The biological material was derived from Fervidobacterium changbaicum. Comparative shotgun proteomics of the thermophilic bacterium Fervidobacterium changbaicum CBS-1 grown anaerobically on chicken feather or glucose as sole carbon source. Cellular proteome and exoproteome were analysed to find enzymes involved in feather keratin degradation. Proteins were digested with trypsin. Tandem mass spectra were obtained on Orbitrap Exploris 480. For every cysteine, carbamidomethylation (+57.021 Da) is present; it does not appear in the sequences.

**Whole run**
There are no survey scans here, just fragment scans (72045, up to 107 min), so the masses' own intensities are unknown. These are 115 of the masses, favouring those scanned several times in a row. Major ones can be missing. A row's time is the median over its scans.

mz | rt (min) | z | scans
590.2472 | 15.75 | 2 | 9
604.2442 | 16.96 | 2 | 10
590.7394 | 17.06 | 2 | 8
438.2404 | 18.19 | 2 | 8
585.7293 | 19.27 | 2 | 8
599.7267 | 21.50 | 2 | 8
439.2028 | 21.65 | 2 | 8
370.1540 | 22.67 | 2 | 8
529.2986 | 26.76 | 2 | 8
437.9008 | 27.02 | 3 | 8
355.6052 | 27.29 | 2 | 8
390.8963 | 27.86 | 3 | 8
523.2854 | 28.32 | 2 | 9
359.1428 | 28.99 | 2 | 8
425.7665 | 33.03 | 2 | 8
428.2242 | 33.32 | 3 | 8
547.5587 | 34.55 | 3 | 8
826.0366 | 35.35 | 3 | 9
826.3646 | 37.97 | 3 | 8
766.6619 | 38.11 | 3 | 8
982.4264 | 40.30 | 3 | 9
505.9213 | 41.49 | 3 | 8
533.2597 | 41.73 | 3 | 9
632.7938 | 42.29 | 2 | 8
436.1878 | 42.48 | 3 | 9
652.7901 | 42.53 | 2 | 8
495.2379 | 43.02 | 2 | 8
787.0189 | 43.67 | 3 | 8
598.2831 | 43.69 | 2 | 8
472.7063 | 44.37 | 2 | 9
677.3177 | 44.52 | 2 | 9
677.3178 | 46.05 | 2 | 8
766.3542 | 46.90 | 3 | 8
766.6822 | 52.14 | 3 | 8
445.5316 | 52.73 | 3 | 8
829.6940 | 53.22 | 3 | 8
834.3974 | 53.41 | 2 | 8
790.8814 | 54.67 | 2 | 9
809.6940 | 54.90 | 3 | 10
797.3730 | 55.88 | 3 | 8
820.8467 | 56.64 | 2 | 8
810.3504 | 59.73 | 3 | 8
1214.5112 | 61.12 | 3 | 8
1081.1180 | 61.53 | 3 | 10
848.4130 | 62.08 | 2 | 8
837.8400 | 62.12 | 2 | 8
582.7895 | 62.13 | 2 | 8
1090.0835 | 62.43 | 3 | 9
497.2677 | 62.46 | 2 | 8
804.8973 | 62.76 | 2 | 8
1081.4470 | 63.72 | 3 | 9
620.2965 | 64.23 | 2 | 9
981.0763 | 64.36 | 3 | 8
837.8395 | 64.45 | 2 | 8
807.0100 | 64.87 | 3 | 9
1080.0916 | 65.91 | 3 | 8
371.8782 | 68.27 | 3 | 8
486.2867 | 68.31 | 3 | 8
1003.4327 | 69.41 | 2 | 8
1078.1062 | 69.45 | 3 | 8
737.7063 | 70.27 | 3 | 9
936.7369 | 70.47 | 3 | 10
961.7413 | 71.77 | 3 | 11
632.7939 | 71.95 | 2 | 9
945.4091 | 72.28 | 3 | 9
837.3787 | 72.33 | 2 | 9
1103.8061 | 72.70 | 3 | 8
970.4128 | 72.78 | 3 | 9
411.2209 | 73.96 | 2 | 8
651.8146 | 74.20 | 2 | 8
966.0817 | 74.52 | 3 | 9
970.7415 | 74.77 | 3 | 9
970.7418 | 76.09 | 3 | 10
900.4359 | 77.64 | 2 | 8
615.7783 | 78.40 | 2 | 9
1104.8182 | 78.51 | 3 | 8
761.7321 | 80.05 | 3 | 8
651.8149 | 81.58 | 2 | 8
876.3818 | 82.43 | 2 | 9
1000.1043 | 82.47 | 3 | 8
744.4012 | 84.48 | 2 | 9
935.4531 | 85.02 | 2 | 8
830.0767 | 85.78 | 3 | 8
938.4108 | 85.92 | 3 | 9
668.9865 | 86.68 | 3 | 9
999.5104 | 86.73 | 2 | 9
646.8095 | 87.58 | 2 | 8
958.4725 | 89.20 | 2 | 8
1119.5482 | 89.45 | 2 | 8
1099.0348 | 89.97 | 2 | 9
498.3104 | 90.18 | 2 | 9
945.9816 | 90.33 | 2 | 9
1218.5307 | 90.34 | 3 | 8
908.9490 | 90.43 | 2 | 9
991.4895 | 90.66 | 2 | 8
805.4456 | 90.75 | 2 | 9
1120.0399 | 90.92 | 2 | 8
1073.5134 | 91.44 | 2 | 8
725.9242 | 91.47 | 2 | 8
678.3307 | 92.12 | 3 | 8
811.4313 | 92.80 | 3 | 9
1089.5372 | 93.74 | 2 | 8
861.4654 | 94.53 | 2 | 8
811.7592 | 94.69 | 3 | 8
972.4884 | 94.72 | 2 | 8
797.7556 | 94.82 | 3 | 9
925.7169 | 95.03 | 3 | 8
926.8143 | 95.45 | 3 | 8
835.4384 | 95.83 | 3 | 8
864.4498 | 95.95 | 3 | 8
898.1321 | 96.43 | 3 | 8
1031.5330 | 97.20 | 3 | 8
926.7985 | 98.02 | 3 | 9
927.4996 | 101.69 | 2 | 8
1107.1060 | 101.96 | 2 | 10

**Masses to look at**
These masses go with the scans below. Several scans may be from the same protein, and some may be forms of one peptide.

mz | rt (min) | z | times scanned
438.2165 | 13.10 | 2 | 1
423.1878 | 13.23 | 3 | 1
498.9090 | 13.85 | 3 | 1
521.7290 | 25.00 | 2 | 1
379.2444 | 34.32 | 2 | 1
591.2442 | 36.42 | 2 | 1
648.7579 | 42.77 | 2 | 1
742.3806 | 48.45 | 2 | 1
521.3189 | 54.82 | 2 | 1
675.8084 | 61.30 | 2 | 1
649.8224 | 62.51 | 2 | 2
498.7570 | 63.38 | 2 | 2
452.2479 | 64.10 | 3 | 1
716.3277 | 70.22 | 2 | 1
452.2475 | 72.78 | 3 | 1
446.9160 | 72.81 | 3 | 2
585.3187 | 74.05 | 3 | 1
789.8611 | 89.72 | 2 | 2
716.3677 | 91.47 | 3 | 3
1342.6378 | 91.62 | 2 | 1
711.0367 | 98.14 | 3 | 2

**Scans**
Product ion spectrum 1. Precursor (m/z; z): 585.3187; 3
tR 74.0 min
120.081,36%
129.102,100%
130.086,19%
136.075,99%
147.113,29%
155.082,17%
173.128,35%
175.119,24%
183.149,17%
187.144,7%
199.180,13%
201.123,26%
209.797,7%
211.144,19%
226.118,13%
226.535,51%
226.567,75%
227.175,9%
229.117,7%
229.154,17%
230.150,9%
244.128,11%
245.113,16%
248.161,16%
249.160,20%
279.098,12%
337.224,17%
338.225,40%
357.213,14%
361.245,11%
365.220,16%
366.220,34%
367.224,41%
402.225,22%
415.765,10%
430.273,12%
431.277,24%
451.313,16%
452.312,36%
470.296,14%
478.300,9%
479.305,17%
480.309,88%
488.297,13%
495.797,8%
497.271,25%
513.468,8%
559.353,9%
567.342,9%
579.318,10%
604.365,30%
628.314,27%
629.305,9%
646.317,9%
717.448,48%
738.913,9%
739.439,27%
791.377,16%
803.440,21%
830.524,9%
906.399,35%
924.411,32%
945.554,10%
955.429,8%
Best match: EGTKVMYDILDKITK, probability 50%; EGTKVMYDLLDKITK, probability 50%
The sequence fits with Ile and with Leu.
Fragment assignments, taking the likeliest candidate: y1-H2O = 129.10; y1-NH3 = 130.09; imm Y = 136.08; y1 = 147.11; y2-H2O = 230.15; y2 = 248.16; internal LDK = 357.21; y3 = 361.25; y7^2 = 415.77; internal ILDK = 470.30; b5-H2O = 497.27; parent-H2O^3 = 579.32; y5 = 604.37; b6-H2O = 628.31; b6-NH3 = 629.31; b6 = 646.32; y6 = 717.45; b7-H2O = 791.38; y7 = 830.52; b8-H2O = 906.40; b8 = 924.41; y8 = 945.55

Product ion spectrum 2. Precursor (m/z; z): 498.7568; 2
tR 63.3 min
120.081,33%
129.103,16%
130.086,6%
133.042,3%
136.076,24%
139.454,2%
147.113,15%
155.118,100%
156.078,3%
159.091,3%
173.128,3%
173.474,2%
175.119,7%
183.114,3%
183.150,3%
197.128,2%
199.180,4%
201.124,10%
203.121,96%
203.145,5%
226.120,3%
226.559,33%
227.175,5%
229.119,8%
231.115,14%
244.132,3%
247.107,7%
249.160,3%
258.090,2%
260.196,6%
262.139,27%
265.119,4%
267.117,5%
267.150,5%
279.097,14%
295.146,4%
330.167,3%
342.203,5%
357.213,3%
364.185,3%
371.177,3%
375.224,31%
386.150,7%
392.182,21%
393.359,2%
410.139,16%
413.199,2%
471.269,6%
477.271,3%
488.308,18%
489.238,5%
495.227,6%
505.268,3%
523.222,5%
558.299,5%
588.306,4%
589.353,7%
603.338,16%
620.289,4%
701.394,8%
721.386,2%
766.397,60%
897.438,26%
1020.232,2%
Best match: VMYDILDK, probability 50%; VMYDLLDK, probability 50%
The sequence fits with Ile and with Leu.
Fragment assignments, taking the likeliest candidate: y1-H2O = 129.10; y1-NH3 = 130.09; imm Y = 136.08; y1 = 147.11; internal IL-CO = 199.18; internal DI-CO = 201.12; a2 = 203.12; internal IL = 227.18; internal DI = 229.12; b2 = 231.12; y2-H2O = 244.13; y2 = 262.14; internal YD = 279.10; internal DIL = 342.20; y3-H2O = 357.21; y3 = 375.22; internal YDI = 392.18; internal MYD = 410.14; y4 = 488.31; internal YDIL = 505.27; internal MYDI = 523.22; y5 = 603.34; y6 = 766.40; y7 = 897.44

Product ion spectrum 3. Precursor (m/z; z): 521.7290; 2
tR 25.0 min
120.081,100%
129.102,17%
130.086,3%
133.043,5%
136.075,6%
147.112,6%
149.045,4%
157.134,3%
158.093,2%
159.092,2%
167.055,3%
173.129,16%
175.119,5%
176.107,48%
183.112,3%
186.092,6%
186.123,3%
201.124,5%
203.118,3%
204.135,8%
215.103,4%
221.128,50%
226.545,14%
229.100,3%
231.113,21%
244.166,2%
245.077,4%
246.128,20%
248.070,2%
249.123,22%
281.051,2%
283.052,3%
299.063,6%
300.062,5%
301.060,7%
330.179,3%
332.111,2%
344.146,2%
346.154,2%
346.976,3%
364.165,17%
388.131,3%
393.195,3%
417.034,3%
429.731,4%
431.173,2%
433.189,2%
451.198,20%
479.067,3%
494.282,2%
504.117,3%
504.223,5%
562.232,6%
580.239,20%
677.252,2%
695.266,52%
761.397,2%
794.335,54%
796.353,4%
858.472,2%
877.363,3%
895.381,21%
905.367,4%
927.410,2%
Best match: FTVDESCGK, probability 99%
Fragment assignments: imm F = 120.08; y1-H2O = 129.10; y1-NH3 = 130.09; imm C(cam) = 133.04; y1 = 147.11; internal TV-CO = 173.13; internal TV-H2O = 183.11; y2-H2O = 186.12; internal TV = 201.12; y2 = 204.14; internal VD = 215.10; a2 = 221.13; b2-H2O = 231.11; internal DE = 245.08; internal SC = 248.07; b2 = 249.12; b3-H2O = 330.18; internal DES = 332.11; internal VDE = 344.15; y3-H2O = 346.15; y3 = 364.17; y4-H2O = 433.19; y4 = 451.20; y5-H2O = 562.23; y5 = 580.24; y6-H2O = 677.25; y6 = 695.27; y7 = 794.34; y8-H2O = 877.36; y8 = 895.38

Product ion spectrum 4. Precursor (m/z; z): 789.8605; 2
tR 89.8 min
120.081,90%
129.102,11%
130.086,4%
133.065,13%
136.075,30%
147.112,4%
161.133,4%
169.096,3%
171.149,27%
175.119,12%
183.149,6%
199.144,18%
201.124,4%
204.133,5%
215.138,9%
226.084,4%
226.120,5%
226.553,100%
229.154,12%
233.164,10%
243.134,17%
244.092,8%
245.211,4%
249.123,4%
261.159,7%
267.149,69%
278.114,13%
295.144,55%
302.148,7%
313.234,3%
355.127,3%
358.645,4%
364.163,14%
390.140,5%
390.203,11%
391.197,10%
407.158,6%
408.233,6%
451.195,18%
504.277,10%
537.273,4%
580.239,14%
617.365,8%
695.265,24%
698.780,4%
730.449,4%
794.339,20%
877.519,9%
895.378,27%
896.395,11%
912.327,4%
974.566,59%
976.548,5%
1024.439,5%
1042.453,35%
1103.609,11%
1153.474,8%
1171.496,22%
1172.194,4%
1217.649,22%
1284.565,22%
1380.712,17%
Compared with scan 3, the neutral mass is about 536.26 Da heavier. Shared peaks include scan 3's y1, y2, y3, y4, y5, y6, y7 and y8.
Best match: FFLEFTVDESCGK, probability 99%
Fragment assignments: imm F = 120.08; y1-H2O = 129.10; y1-NH3 = 130.09; y1 = 147.11; internal TV = 201.12; y2 = 204.13; internal LE-CO = 215.14; internal FL-CO = 233.16; internal LE = 243.13; internal FT = 249.12; internal FL = 261.16; a2 = 267.15; b2 = 295.14; y3 = 364.16; internal FLE = 390.20; b3 = 408.23; y4 = 451.20; b4 = 537.27; y5 = 580.24; y6 = 695.27; y7 = 794.34; y8 = 895.38; y9-H2O = 1024.44; y9 = 1042.45; y10-H2O = 1153.47; y10 = 1171.50; y11 = 1284.57

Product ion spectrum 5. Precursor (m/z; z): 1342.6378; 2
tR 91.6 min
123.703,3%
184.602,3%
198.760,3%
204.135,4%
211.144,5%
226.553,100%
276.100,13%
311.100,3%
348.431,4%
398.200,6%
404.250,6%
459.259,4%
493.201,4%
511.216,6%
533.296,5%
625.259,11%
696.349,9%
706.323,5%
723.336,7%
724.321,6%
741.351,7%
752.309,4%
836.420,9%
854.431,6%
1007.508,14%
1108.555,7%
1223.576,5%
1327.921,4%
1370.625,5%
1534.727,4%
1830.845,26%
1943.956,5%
Best match: QTGGPSGGVIPAEYFDTPVDYESLGK, probability 90%
Fragment assignments: y2 = 204.14; internal IP = 211.14; y4 = 404.25; b6-NH3 = 511.22; y5 = 533.30; b8-NH3 = 625.26; y6 = 696.35; b9-H2O = 723.34; b9-NH3 = 724.32; b9 = 741.35; b10-H2O = 836.42; b10 = 854.43; y9 = 1007.51; y10 = 1108.56; y11 = 1223.58; y12 = 1370.63; y16 = 1830.85; y17 = 1943.96

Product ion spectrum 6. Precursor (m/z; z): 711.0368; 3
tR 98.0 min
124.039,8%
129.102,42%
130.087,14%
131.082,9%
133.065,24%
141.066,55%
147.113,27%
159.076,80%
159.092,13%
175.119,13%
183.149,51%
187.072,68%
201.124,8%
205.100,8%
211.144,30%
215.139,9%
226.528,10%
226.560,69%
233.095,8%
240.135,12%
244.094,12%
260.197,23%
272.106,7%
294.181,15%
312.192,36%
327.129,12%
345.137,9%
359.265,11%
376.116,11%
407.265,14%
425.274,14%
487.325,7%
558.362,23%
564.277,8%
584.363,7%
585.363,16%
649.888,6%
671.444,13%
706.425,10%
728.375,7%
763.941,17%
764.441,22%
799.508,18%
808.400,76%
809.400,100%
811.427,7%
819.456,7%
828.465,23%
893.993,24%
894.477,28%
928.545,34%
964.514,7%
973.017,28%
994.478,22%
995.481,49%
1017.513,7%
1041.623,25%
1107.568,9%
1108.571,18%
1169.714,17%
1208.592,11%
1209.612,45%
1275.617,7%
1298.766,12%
Best match: GEGTMEDIEKLEQLAQVIK, probability 99%
Fragment assignments: y1-H2O = 129.10; y1-NH3 = 130.09; y1 = 147.11; a2 = 159.08; b2 = 187.07; b3 = 244.09; y2 = 260.20; b4-H2O = 327.13; b4 = 345.14; y3 = 359.27; internal MED = 376.12; y4 = 487.33; y5 = 558.36; y10^2 = 585.36; y11^2 = 649.89; y6 = 671.44; y12^2 = 706.43; y13^2 = 763.94; y13^2+i = 764.44; y7 = 799.51; y14-H2O^2 = 819.46; y14^2 = 828.47; y15^2 = 893.99; y8 = 928.55; y17-NH3^2 = 964.51; y17^2 = 973.02; y9 = 1041.62; y10 = 1169.71; y11 = 1298.77

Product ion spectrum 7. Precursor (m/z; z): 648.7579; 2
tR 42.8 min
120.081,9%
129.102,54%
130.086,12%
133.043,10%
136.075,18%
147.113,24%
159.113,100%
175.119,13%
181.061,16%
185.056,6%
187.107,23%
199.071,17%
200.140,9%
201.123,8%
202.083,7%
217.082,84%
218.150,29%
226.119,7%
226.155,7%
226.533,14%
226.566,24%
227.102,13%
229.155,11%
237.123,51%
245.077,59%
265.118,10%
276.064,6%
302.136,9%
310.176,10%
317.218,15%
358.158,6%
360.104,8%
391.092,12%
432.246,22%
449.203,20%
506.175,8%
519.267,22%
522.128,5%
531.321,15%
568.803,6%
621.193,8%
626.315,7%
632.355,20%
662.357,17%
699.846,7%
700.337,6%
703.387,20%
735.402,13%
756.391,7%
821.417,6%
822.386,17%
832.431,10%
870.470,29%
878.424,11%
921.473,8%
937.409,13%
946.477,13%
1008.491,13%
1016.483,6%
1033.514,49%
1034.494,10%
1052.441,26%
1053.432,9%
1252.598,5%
Best match: DEDDCMVDVAK, probability 99%
Fragment assignments: y1-H2O = 129.10; y1-NH3 = 130.09; imm C(cam) = 133.04; y1 = 147.11; y2-H2O = 200.14; y2-NH3 = 201.12; a2 = 217.08; y2 = 218.15; b2 = 245.08; y3 = 317.22; b3 = 360.10; internal DDC = 391.09; y4 = 432.25; internal DCMV = 506.18; y5 = 531.32; y6 = 662.36; y7 = 822.39; y8 = 937.41; y9 = 1052.44

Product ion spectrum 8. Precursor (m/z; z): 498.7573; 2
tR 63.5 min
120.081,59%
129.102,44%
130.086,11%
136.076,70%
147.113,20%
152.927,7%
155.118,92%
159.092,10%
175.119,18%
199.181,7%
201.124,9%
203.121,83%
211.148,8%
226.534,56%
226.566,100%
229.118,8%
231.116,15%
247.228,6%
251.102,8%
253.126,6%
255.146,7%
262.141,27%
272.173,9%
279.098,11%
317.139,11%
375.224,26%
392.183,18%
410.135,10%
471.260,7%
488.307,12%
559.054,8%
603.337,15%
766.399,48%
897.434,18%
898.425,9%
Best match: VMYDILDK, probability 50%; VMYDLLDK, probability 50%
The sequence fits with Ile and with Leu.
Fragment assignments, taking the likeliest candidate: y1-H2O = 129.10; y1-NH3 = 130.09; imm Y = 136.08; y1 = 147.11; a2 = 203.12; b2 = 231.12; y2 = 262.14; y3 = 375.22; internal YDI = 392.18; internal MYD = 410.14; y4 = 488.31; y5 = 603.34; y6 = 766.40; y7 = 897.43

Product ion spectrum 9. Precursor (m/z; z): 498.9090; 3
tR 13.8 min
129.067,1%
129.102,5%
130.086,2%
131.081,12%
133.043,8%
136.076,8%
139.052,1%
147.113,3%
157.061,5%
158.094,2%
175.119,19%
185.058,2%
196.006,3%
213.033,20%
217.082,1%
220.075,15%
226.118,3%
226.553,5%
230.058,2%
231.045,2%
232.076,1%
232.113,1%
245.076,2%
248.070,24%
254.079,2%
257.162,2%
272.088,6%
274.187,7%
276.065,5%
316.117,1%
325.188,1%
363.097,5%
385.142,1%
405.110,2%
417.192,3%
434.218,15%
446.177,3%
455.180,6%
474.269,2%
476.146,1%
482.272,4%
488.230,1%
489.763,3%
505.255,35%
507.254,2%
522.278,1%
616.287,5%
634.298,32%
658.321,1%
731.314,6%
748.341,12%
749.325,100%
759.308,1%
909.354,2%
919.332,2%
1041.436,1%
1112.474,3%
Best match: YYRHEYEAHVK, probability 90%
Fragment assignments: y1-H2O = 129.10; y1-NH3 = 130.09; imm Y = 136.08; y1 = 147.11; b5-H2O = 731.31; b5 = 749.33; b7 = 1041.44; b8 = 1112.47

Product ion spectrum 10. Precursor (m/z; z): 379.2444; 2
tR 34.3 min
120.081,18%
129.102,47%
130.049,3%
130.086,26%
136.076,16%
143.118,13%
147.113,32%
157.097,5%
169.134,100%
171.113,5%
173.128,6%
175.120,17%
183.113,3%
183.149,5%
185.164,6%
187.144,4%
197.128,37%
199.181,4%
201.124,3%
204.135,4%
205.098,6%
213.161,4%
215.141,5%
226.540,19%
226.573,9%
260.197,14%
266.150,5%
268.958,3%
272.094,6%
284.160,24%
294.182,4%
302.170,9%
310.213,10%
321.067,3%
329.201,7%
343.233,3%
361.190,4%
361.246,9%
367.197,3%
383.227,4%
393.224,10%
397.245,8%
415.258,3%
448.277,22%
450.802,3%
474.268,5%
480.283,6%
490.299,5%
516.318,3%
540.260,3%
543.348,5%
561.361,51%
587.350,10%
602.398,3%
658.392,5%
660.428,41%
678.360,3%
Best match: PVLSTLK, probability 99%
Fragment assignments: y1-H2O = 129.10; y1-NH3 = 130.09; y1 = 147.11; a2 = 169.13; internal LS-CO = 173.13; internal LS-H2O = 183.11; internal VL-CO = 185.16; b2 = 197.13; internal LS = 201.12; internal VL = 213.16; y2 = 260.20; internal LST-H2O = 284.16; internal LST = 302.17; b3 = 310.21; y3-H2O = 343.23; y3 = 361.25; b4 = 397.25; internal LSTL = 415.26; y4 = 448.28; b5-H2O = 480.28; y5-H2O = 543.35; y5 = 561.36; y6 = 660.43

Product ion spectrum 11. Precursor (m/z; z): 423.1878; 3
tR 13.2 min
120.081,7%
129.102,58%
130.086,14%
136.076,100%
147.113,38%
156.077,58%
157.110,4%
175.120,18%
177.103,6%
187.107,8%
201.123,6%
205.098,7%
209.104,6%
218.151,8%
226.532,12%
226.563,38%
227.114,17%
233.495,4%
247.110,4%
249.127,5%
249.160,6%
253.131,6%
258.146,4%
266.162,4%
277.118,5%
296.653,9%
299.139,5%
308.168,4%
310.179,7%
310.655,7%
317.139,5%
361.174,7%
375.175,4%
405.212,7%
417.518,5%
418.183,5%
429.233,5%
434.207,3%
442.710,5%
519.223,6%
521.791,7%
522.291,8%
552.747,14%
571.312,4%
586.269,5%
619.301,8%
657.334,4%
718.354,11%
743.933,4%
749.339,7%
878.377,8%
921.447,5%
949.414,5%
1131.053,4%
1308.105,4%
Best match: YYRHEYEAH, probability 99%
Fragment assignments: imm Y = 136.08; y1 = 156.08; y2-H2O = 209.10; y2 = 227.11; a2 = 299.14; b4^2 = 310.66; b5^2 = 375.18; parent-NH3^3 = 417.52; y4 = 519.22; y8^2 = 552.75; b5 = 749.34

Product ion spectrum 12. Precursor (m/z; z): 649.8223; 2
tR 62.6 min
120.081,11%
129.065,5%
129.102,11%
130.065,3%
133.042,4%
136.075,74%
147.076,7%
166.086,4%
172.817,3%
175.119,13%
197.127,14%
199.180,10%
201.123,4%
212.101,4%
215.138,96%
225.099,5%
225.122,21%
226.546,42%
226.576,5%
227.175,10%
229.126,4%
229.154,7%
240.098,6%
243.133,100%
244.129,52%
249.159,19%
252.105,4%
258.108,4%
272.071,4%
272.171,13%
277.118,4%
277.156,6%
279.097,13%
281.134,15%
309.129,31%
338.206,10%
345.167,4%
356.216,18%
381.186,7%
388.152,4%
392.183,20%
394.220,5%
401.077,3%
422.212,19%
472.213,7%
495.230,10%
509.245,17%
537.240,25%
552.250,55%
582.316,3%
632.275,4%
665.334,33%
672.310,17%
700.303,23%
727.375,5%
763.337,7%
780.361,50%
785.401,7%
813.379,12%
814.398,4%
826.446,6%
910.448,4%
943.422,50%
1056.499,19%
Best match: ELLYDIGGGHPQ, probability 99%
Fragment assignments: y1-H2O = 129.07; imm Y = 136.08; y1 = 147.08; internal LL-CO = 199.18; a2 = 215.14; b2-H2O = 225.12; internal LL = 227.18; b2 = 243.13; y2 = 244.13; internal LY-CO = 249.16; internal LY = 277.16; internal YD = 279.10; internal GGGH = 309.13; b3-H2O = 338.21; b3 = 356.22; y3 = 381.19; internal LYD = 392.18; y9^2 = 472.21; y5 = 495.23; y6 = 552.25; y7 = 665.33; y8-NH3 = 763.34; y8 = 780.36; y9 = 943.42; y10 = 1056.50

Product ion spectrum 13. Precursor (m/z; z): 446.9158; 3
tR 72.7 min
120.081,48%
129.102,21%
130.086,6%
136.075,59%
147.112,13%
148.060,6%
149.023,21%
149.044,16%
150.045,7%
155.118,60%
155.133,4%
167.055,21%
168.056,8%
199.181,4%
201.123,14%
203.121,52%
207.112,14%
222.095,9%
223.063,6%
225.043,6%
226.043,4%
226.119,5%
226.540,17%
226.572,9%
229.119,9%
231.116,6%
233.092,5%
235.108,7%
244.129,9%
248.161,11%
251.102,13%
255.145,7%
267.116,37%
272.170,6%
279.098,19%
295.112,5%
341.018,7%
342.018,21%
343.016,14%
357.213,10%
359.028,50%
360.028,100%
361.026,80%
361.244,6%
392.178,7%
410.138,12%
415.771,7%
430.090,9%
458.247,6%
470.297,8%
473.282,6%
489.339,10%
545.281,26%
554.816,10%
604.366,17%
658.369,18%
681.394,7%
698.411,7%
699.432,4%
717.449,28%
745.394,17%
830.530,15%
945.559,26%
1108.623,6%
Best match: VMYDILDKITK, probability 50%; VMYDLLDKITK, probability 50%
The sequence fits with Ile and with Leu.
Fragment assignments, taking the likeliest candidate: y1-H2O = 129.10; y1-NH3 = 130.09; imm Y = 136.08; y1 = 147.11; a2 = 203.12; b2 = 231.12; y2 = 248.16; internal LDK = 357.21; y3 = 361.24; internal YDI = 392.18; internal MYD = 410.14; y7^2 = 415.77; internal ILDK = 470.30; y8^2 = 473.28; y4 = 489.34; y9^2 = 554.82; y5 = 604.37; y6-H2O = 699.43; y6 = 717.45; y7 = 830.53; y8 = 945.56; y9 = 1108.62
Likely co-fragmented peptide: FSISWPR/2 at m/z 446.74, with b2 = 235.11; y2 = 272.17; y3 = 458.25; y4 = 545.28; y5 = 658.37; y6 = 745.39

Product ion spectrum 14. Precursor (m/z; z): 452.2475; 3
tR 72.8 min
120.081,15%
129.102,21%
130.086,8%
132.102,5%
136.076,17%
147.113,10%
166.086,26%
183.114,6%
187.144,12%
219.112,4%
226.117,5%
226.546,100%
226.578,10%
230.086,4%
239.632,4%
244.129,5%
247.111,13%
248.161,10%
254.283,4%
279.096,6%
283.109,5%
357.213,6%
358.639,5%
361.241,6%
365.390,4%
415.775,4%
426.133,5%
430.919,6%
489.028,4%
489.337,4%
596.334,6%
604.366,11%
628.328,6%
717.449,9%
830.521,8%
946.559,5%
Best match: VM(+15.99)YDILDKITK, probability 50%; VM(+15.99)YDLLDKITK, probability 50%
The sequence fits with Ile and with Leu.
Fragment assignments, taking the likeliest candidate: y1-H2O = 129.10; y1-NH3 = 130.09; imm Y = 136.08; y1 = 147.11; b2-CH4SO = 183.11; a2 = 219.11; b2 = 247.11; y2 = 248.16; internal LDK = 357.21; y3 = 361.24; y7^2 = 415.78; internal M(+15.99)YD = 426.13; y4 = 489.34; y10-CH4SO^2 = 596.33; y5 = 604.37; y10^2 = 628.33; y6 = 717.45; y7 = 830.52

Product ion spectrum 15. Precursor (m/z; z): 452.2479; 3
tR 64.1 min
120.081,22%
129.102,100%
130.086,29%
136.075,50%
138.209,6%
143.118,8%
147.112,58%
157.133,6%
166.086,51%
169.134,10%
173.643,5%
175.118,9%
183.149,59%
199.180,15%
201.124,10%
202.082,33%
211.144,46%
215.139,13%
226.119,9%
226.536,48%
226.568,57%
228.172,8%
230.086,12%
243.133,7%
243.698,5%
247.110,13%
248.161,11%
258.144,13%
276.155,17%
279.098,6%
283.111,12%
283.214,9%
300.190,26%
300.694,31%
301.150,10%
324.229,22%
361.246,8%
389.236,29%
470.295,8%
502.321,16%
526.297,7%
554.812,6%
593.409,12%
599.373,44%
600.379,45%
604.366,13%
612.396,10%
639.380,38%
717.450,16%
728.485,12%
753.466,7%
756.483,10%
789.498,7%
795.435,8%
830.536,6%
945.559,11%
Best match: VM(+15.99)YDILDKITK, probability 50%; VM(+15.99)YDLLDKITK, probability 50%
The sequence fits with Ile and with Leu.
Fragment assignments, taking the likeliest candidate: y1-H2O = 129.10; y1-NH3 = 130.09; imm Y = 136.08; y1 = 147.11; b2 = 247.11; y2 = 248.16; y3 = 361.25; y9^2 = 554.81; y5 = 604.37; y6 = 717.45; y7 = 830.54; y8 = 945.56

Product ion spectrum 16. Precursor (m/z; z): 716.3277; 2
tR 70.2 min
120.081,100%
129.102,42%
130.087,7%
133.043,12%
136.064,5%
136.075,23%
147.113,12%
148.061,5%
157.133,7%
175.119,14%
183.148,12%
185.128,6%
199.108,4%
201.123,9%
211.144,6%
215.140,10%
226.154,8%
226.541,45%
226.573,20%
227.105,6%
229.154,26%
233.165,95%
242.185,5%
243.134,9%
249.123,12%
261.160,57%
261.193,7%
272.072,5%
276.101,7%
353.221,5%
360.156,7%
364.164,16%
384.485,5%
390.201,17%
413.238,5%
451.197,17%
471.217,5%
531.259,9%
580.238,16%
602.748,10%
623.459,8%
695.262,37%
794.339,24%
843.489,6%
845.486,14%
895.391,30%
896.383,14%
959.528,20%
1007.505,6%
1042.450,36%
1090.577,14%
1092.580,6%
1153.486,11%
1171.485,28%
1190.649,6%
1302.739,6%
Compared with scan 4, this peptide measures about 147.07 Da lighter. Shared peaks include scan 4's y3, y4, y5, y6, y7, y8, y9 and y10. Moved by the same mass: that scan's b3 to 261.16 (b2 here), b4 to 390.20 (b3 here).
Best match: FLEFTVDESCGK, probability 99%
Fragment assignments: imm F = 120.08; y1-H2O = 129.10; y1-NH3 = 130.09; imm C(cam) = 133.04; y1 = 147.11; internal TV = 201.12; internal LE-CO = 215.14; a2 = 233.17; internal LE = 243.13; internal FT = 249.12; b2 = 261.16; y3 = 364.16; b3 = 390.20; y4 = 451.20; y5 = 580.24; y6 = 695.26; y7 = 794.34; y8 = 895.39; y9 = 1042.45; y10-H2O = 1153.49; y10 = 1171.49

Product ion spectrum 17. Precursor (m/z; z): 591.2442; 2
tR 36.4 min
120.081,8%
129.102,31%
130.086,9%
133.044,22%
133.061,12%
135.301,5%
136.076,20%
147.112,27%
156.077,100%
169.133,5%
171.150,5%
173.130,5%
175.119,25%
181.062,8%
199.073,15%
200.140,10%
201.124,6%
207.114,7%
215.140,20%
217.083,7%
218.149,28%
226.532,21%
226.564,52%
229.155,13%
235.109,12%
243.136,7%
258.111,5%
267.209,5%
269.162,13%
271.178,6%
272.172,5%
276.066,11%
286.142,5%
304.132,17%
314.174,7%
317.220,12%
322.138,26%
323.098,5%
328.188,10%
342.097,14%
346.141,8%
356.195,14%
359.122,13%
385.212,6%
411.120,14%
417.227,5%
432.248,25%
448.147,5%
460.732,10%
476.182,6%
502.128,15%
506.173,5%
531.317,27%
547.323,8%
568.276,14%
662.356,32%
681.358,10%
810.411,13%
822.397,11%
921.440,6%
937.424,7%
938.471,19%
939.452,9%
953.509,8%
Compared with scan 7, the neutral mass is about 115.03 Da lighter. The peaks in common include that scan's y1, y2, y3, y4, y5, y6, y7 and y8.
Best match: EDDCMVDVAK, probability 99%
Fragment assignments: y1-H2O = 129.10; y1-NH3 = 130.09; imm C(cam) = 133.04; y1 = 147.11; y2-H2O = 200.14; y2-NH3 = 201.12; a2 = 217.08; y2 = 218.15; internal DVA = 286.14; internal VDV = 314.17; y3 = 317.22; b3-H2O = 342.10; internal VDVA = 385.21; y4 = 432.25; b4-H2O = 502.13; internal DCMV = 506.17; y5 = 531.32; y6 = 662.36; y7 = 822.40; y8 = 937.42

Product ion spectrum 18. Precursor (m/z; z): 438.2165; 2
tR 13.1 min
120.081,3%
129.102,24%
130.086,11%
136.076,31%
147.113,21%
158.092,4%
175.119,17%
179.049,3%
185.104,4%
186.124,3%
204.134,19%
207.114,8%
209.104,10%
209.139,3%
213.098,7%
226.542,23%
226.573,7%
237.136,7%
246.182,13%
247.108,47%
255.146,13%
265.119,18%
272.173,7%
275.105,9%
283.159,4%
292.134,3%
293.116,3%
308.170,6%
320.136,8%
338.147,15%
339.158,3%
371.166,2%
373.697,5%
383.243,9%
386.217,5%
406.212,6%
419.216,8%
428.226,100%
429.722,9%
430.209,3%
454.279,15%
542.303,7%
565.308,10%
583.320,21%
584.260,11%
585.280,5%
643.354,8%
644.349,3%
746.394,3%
Best match: EYEAHVK, probability 99%
Fragment assignments: y1-H2O = 129.10; y1-NH3 = 130.09; imm Y = 136.08; y1 = 147.11; y2 = 246.18; a2 = 265.12; b2-H2O = 275.11; y5-H2O^2 = 283.16; b2 = 293.12; internal AHV = 308.17; internal EAH-H2O = 320.14; internal EAH = 338.15; y6^2 = 373.70; y3 = 383.24; y4 = 454.28; y5-H2O = 565.31; y5 = 583.32; y6 = 746.39

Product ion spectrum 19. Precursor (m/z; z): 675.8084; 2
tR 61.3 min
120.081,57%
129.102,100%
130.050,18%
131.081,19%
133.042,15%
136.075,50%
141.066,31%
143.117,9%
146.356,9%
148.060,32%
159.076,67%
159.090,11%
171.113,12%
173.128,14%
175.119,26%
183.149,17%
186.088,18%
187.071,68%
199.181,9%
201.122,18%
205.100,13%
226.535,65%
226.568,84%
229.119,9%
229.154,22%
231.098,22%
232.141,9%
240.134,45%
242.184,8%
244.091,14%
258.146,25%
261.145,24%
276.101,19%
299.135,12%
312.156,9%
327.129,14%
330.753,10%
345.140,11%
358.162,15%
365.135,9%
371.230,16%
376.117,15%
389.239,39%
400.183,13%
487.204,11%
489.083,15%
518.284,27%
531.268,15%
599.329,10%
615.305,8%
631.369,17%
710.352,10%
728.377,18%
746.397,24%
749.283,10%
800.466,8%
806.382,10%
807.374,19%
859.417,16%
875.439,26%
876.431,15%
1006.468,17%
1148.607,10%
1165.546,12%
Compared with scan 6, this peptide measures about 780.49 Da lighter. The peaks in common include scan 6's b2, b3 and b4. Moved by the same mass: scan 6's y8 to 148.06 (y1 here), y11 to 518.28 (y4 here).
Best match: GEGTMEDIEKLE, probability 99%
Fragment assignments: y1-H2O = 130.05; y1 = 148.06; a2 = 159.08; b2 = 187.07; b3 = 244.09; y2 = 261.15; b4-H2O = 327.13; b4 = 345.14; internal EDI = 358.16; y3-H2O = 371.23; internal MED = 376.12; y3 = 389.24; internal EDIE = 487.20; y4 = 518.28; y5 = 631.37; y6-H2O = 728.38; y6 = 746.40; y7 = 875.44; y8 = 1006.47

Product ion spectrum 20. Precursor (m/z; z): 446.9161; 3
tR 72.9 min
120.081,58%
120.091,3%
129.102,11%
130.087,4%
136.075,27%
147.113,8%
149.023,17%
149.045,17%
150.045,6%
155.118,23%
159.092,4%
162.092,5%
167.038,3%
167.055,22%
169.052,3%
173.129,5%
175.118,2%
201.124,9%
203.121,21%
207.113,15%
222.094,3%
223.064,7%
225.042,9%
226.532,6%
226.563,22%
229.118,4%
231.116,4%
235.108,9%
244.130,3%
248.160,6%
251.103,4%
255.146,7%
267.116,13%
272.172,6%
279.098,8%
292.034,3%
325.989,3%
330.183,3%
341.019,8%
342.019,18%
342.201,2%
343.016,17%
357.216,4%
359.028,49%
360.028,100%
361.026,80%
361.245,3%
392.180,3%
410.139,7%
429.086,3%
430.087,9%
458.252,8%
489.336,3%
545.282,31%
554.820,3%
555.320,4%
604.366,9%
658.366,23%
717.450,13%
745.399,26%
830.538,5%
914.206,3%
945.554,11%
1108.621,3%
Best match: VMYDILDKITK, probability 45%; VMYDLLDKITK, probability 45%
The sequence fits with Ile and with Leu.
Fragment assignments, taking the likeliest candidate: y1-H2O = 129.10; y1-NH3 = 130.09; imm Y = 136.08; y1 = 147.11; a2 = 203.12; b2 = 231.12; y2 = 248.16; y3 = 361.25; y4 = 489.34; y9^2 = 554.82; y9^2+i = 555.32; y5 = 604.37; y6 = 717.45; y7 = 830.54; y8 = 945.55; y9 = 1108.62
Likely co-fragmented peptide: FSISWPR/2 at m/z 446.74, with y1 = 175.12; b2 = 235.11; y2 = 272.17; y3 = 458.25; y4 = 545.28; y5 = 658.37; y6 = 745.40

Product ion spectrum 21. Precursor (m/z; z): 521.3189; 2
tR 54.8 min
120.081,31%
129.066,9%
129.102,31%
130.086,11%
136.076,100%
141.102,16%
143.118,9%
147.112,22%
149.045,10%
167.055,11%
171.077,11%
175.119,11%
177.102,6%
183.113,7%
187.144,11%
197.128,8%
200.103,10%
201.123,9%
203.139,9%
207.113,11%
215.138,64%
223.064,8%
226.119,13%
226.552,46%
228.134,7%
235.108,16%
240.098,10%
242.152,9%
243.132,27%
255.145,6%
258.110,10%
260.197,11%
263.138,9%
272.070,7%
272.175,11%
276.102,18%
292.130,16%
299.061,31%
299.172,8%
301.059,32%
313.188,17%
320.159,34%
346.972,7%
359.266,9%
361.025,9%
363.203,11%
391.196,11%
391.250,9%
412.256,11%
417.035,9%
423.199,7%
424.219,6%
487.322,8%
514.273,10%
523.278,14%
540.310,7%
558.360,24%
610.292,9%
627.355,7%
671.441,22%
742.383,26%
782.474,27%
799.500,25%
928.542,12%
Relative to scan 6, this peptide measures about 1089.47 Da lighter. Recurring here: that scan's y1, y2, y3, y4, y5, y6, y7 and y8.
Best match: LEQLAQVIK, probability 99%
Fragment assignments: y1-H2O = 129.10; y1-NH3 = 130.09; y1 = 147.11; a2 = 215.14; b2 = 243.13; y2 = 260.20; internal AQV = 299.17; internal QLA = 313.19; y3 = 359.27; internal LAQV = 412.26; y4 = 487.32; y5 = 558.36; y6 = 671.44; y7-NH3 = 782.47; y7 = 799.50; y8 = 928.54

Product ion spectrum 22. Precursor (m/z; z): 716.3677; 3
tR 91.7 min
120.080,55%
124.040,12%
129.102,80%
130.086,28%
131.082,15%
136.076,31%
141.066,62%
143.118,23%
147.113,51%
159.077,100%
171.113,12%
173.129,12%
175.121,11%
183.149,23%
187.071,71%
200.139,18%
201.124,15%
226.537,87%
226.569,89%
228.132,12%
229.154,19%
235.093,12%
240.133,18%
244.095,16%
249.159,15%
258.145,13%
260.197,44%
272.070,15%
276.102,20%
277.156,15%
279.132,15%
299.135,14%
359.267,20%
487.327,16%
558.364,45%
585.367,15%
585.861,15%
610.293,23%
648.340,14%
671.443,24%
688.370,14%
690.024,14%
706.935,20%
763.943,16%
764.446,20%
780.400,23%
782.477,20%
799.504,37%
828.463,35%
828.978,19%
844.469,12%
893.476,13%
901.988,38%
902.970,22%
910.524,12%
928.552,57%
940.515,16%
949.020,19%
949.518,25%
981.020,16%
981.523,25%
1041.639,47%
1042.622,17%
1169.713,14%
Compared with scan 6, the neutral mass is about 15.99 Da heavier. The peaks in common include scan 6's y6, y7, y8, y9, y10, y10^2, y13^2 and y14^2. Shifted by that mass, divided by the ion's charge: scan 6's y15^2 to 901.99, y17^2 to 981.02.
Best match: GEGTM(+15.99)EDIEKLEQLAQVIK, probability 99%
Fragment assignments: y1-H2O = 129.10; y1-NH3 = 130.09; y1 = 147.11; a2 = 159.08; b2 = 187.07; internal EK-H2O = 240.13; b3 = 244.10; internal EK = 258.15; y2 = 260.20; y3 = 359.27; y4 = 487.33; y5 = 558.36; y10^2 = 585.37; y6 = 671.44; y13^2 = 763.94; y13^2+i = 764.45; y7-NH3 = 782.48; y7 = 799.50; y14^2 = 828.46; y15-NH3^2 = 893.48; y15^2 = 901.99; y8-H2O = 910.52; y8 = 928.55; y17-CH4SO^2 = 949.02; y17-CH4SO^2+i = 949.52; y17^2 = 981.02; y17^2+i = 981.52; y9 = 1041.64; y10 = 1169.71

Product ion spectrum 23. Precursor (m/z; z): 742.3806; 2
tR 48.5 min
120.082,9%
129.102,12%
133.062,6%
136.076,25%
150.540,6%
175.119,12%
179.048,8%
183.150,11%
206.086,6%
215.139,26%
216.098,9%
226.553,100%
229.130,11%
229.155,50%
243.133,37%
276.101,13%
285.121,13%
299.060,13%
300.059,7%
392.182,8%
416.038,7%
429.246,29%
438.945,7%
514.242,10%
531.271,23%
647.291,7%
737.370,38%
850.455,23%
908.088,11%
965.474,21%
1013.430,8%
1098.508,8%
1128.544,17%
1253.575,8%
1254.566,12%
Relative to scan 12, the neutral mass is about 185.12 Da heavier. Shared peaks include that scan's b2. Shifted by that mass: scan 12's y2 to 429.25 (y4 here), y6 to 737.37 (y8 here), y7 to 850.46 (y9 here), y8 to 965.47 (y10 here), y9 to 1128.54 (y11 here).
Best match: ELLYDIGGGHPQGK, probability 90%
Fragment assignments: y1-H2O = 129.10; imm Y = 136.08; a2 = 215.14; b2 = 243.13; internal LYD = 392.18; y4 = 429.25; y8 = 737.37; y9 = 850.46; y10 = 965.47; y11 = 1128.54

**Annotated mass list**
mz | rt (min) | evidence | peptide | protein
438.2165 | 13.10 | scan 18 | EYEAHVK | NADH-quinone oxidoreductase subunit NuoF (A0ABX5QRD5)
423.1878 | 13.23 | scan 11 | YYRHEYEAH | NADH-quinone oxidoreductase subunit NuoF (A0ABX5QRD5)
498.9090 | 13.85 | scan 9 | YYRHEYEAHVK | NADH-quinone oxidoreductase subunit NuoF (A0ABX5QRD5)
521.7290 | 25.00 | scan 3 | FTVDESCGK | NADH-quinone oxidoreductase subunit NuoF (A0ABX5QRD5)
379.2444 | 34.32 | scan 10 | PVLSTLK | NADH-quinone oxidoreductase subunit NuoF (A0ABX5QRD5)
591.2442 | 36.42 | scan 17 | EDDCMVDVAK | NADH-quinone oxidoreductase subunit NuoF (A0ABX5QRD5)
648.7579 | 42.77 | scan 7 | DEDDCMVDVAK | NADH-quinone oxidoreductase subunit NuoF (A0ABX5QRD5)
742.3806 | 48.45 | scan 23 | ELLYDIGGGHPQGK | NADH-quinone oxidoreductase subunit NuoF (A0ABX5QRD5)
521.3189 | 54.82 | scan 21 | LEQLAQVIK | NADH-quinone oxidoreductase subunit NuoF (A0ABX5QRD5)
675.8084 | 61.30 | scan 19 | GEGTMEDIEKLE | NADH-quinone oxidoreductase subunit NuoF (A0ABX5QRD5)
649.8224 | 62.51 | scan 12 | ELLYDIGGGHPQ | NADH-quinone oxidoreductase subunit NuoF (A0ABX5QRD5)
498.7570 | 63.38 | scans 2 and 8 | VMYDILDK (I or L uncertain) | NADH-quinone oxidoreductase subunit NuoF (A0ABX5QRD5)
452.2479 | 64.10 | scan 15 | VM(+15.99)YDILDKITK (I or L uncertain) | NADH-quinone oxidoreductase subunit NuoF (A0ABX5QRD5)
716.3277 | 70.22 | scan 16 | FLEFTVDESCGK | NADH-quinone oxidoreductase subunit NuoF (A0ABX5QRD5)
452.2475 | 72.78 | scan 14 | VM(+15.99)YDILDKITK (I or L uncertain) | NADH-quinone oxidoreductase subunit NuoF (A0ABX5QRD5)
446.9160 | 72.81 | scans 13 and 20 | VMYDILDKITK (I or L uncertain) | NADH-quinone oxidoreductase subunit NuoF (A0ABX5QRD5)
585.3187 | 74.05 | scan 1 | EGTKVMYDILDKITK (I or L uncertain) | NADH-quinone oxidoreductase subunit NuoF (A0ABX5QRD5)
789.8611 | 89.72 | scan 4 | FFLEFTVDESCGK | NADH-quinone oxidoreductase subunit NuoF (A0ABX5QRD5)
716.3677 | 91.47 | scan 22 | GEGTM(+15.99)EDIEKLEQLAQVIK | NADH-quinone oxidoreductase subunit NuoF (A0ABX5QRD5)
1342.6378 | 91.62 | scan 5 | QTGGPSGGVIPAEYFDTPVDYESLGK | NADH-quinone oxidoreductase subunit NuoF (A0ABX5QRD5)
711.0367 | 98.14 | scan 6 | GEGTMEDIEKLEQLAQVIK | NADH-quinone oxidoreductase subunit NuoF (A0ABX5QRD5)

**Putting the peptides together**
- Scans 1, 2, 3, 4, 5, 6, 7, 8, 9, 10, 11, 12, 13, 14, 15, 16, 17, 18, 19, 20, 21, 22 and 23: 18 peptides of NADH-quinone oxidoreductase subunit NuoF (CBS1_03035, A0ABX5QRD5). These scans cover residues 378-391, 397-422, 436-459, 465-498 and 512-529 of its 609 residues.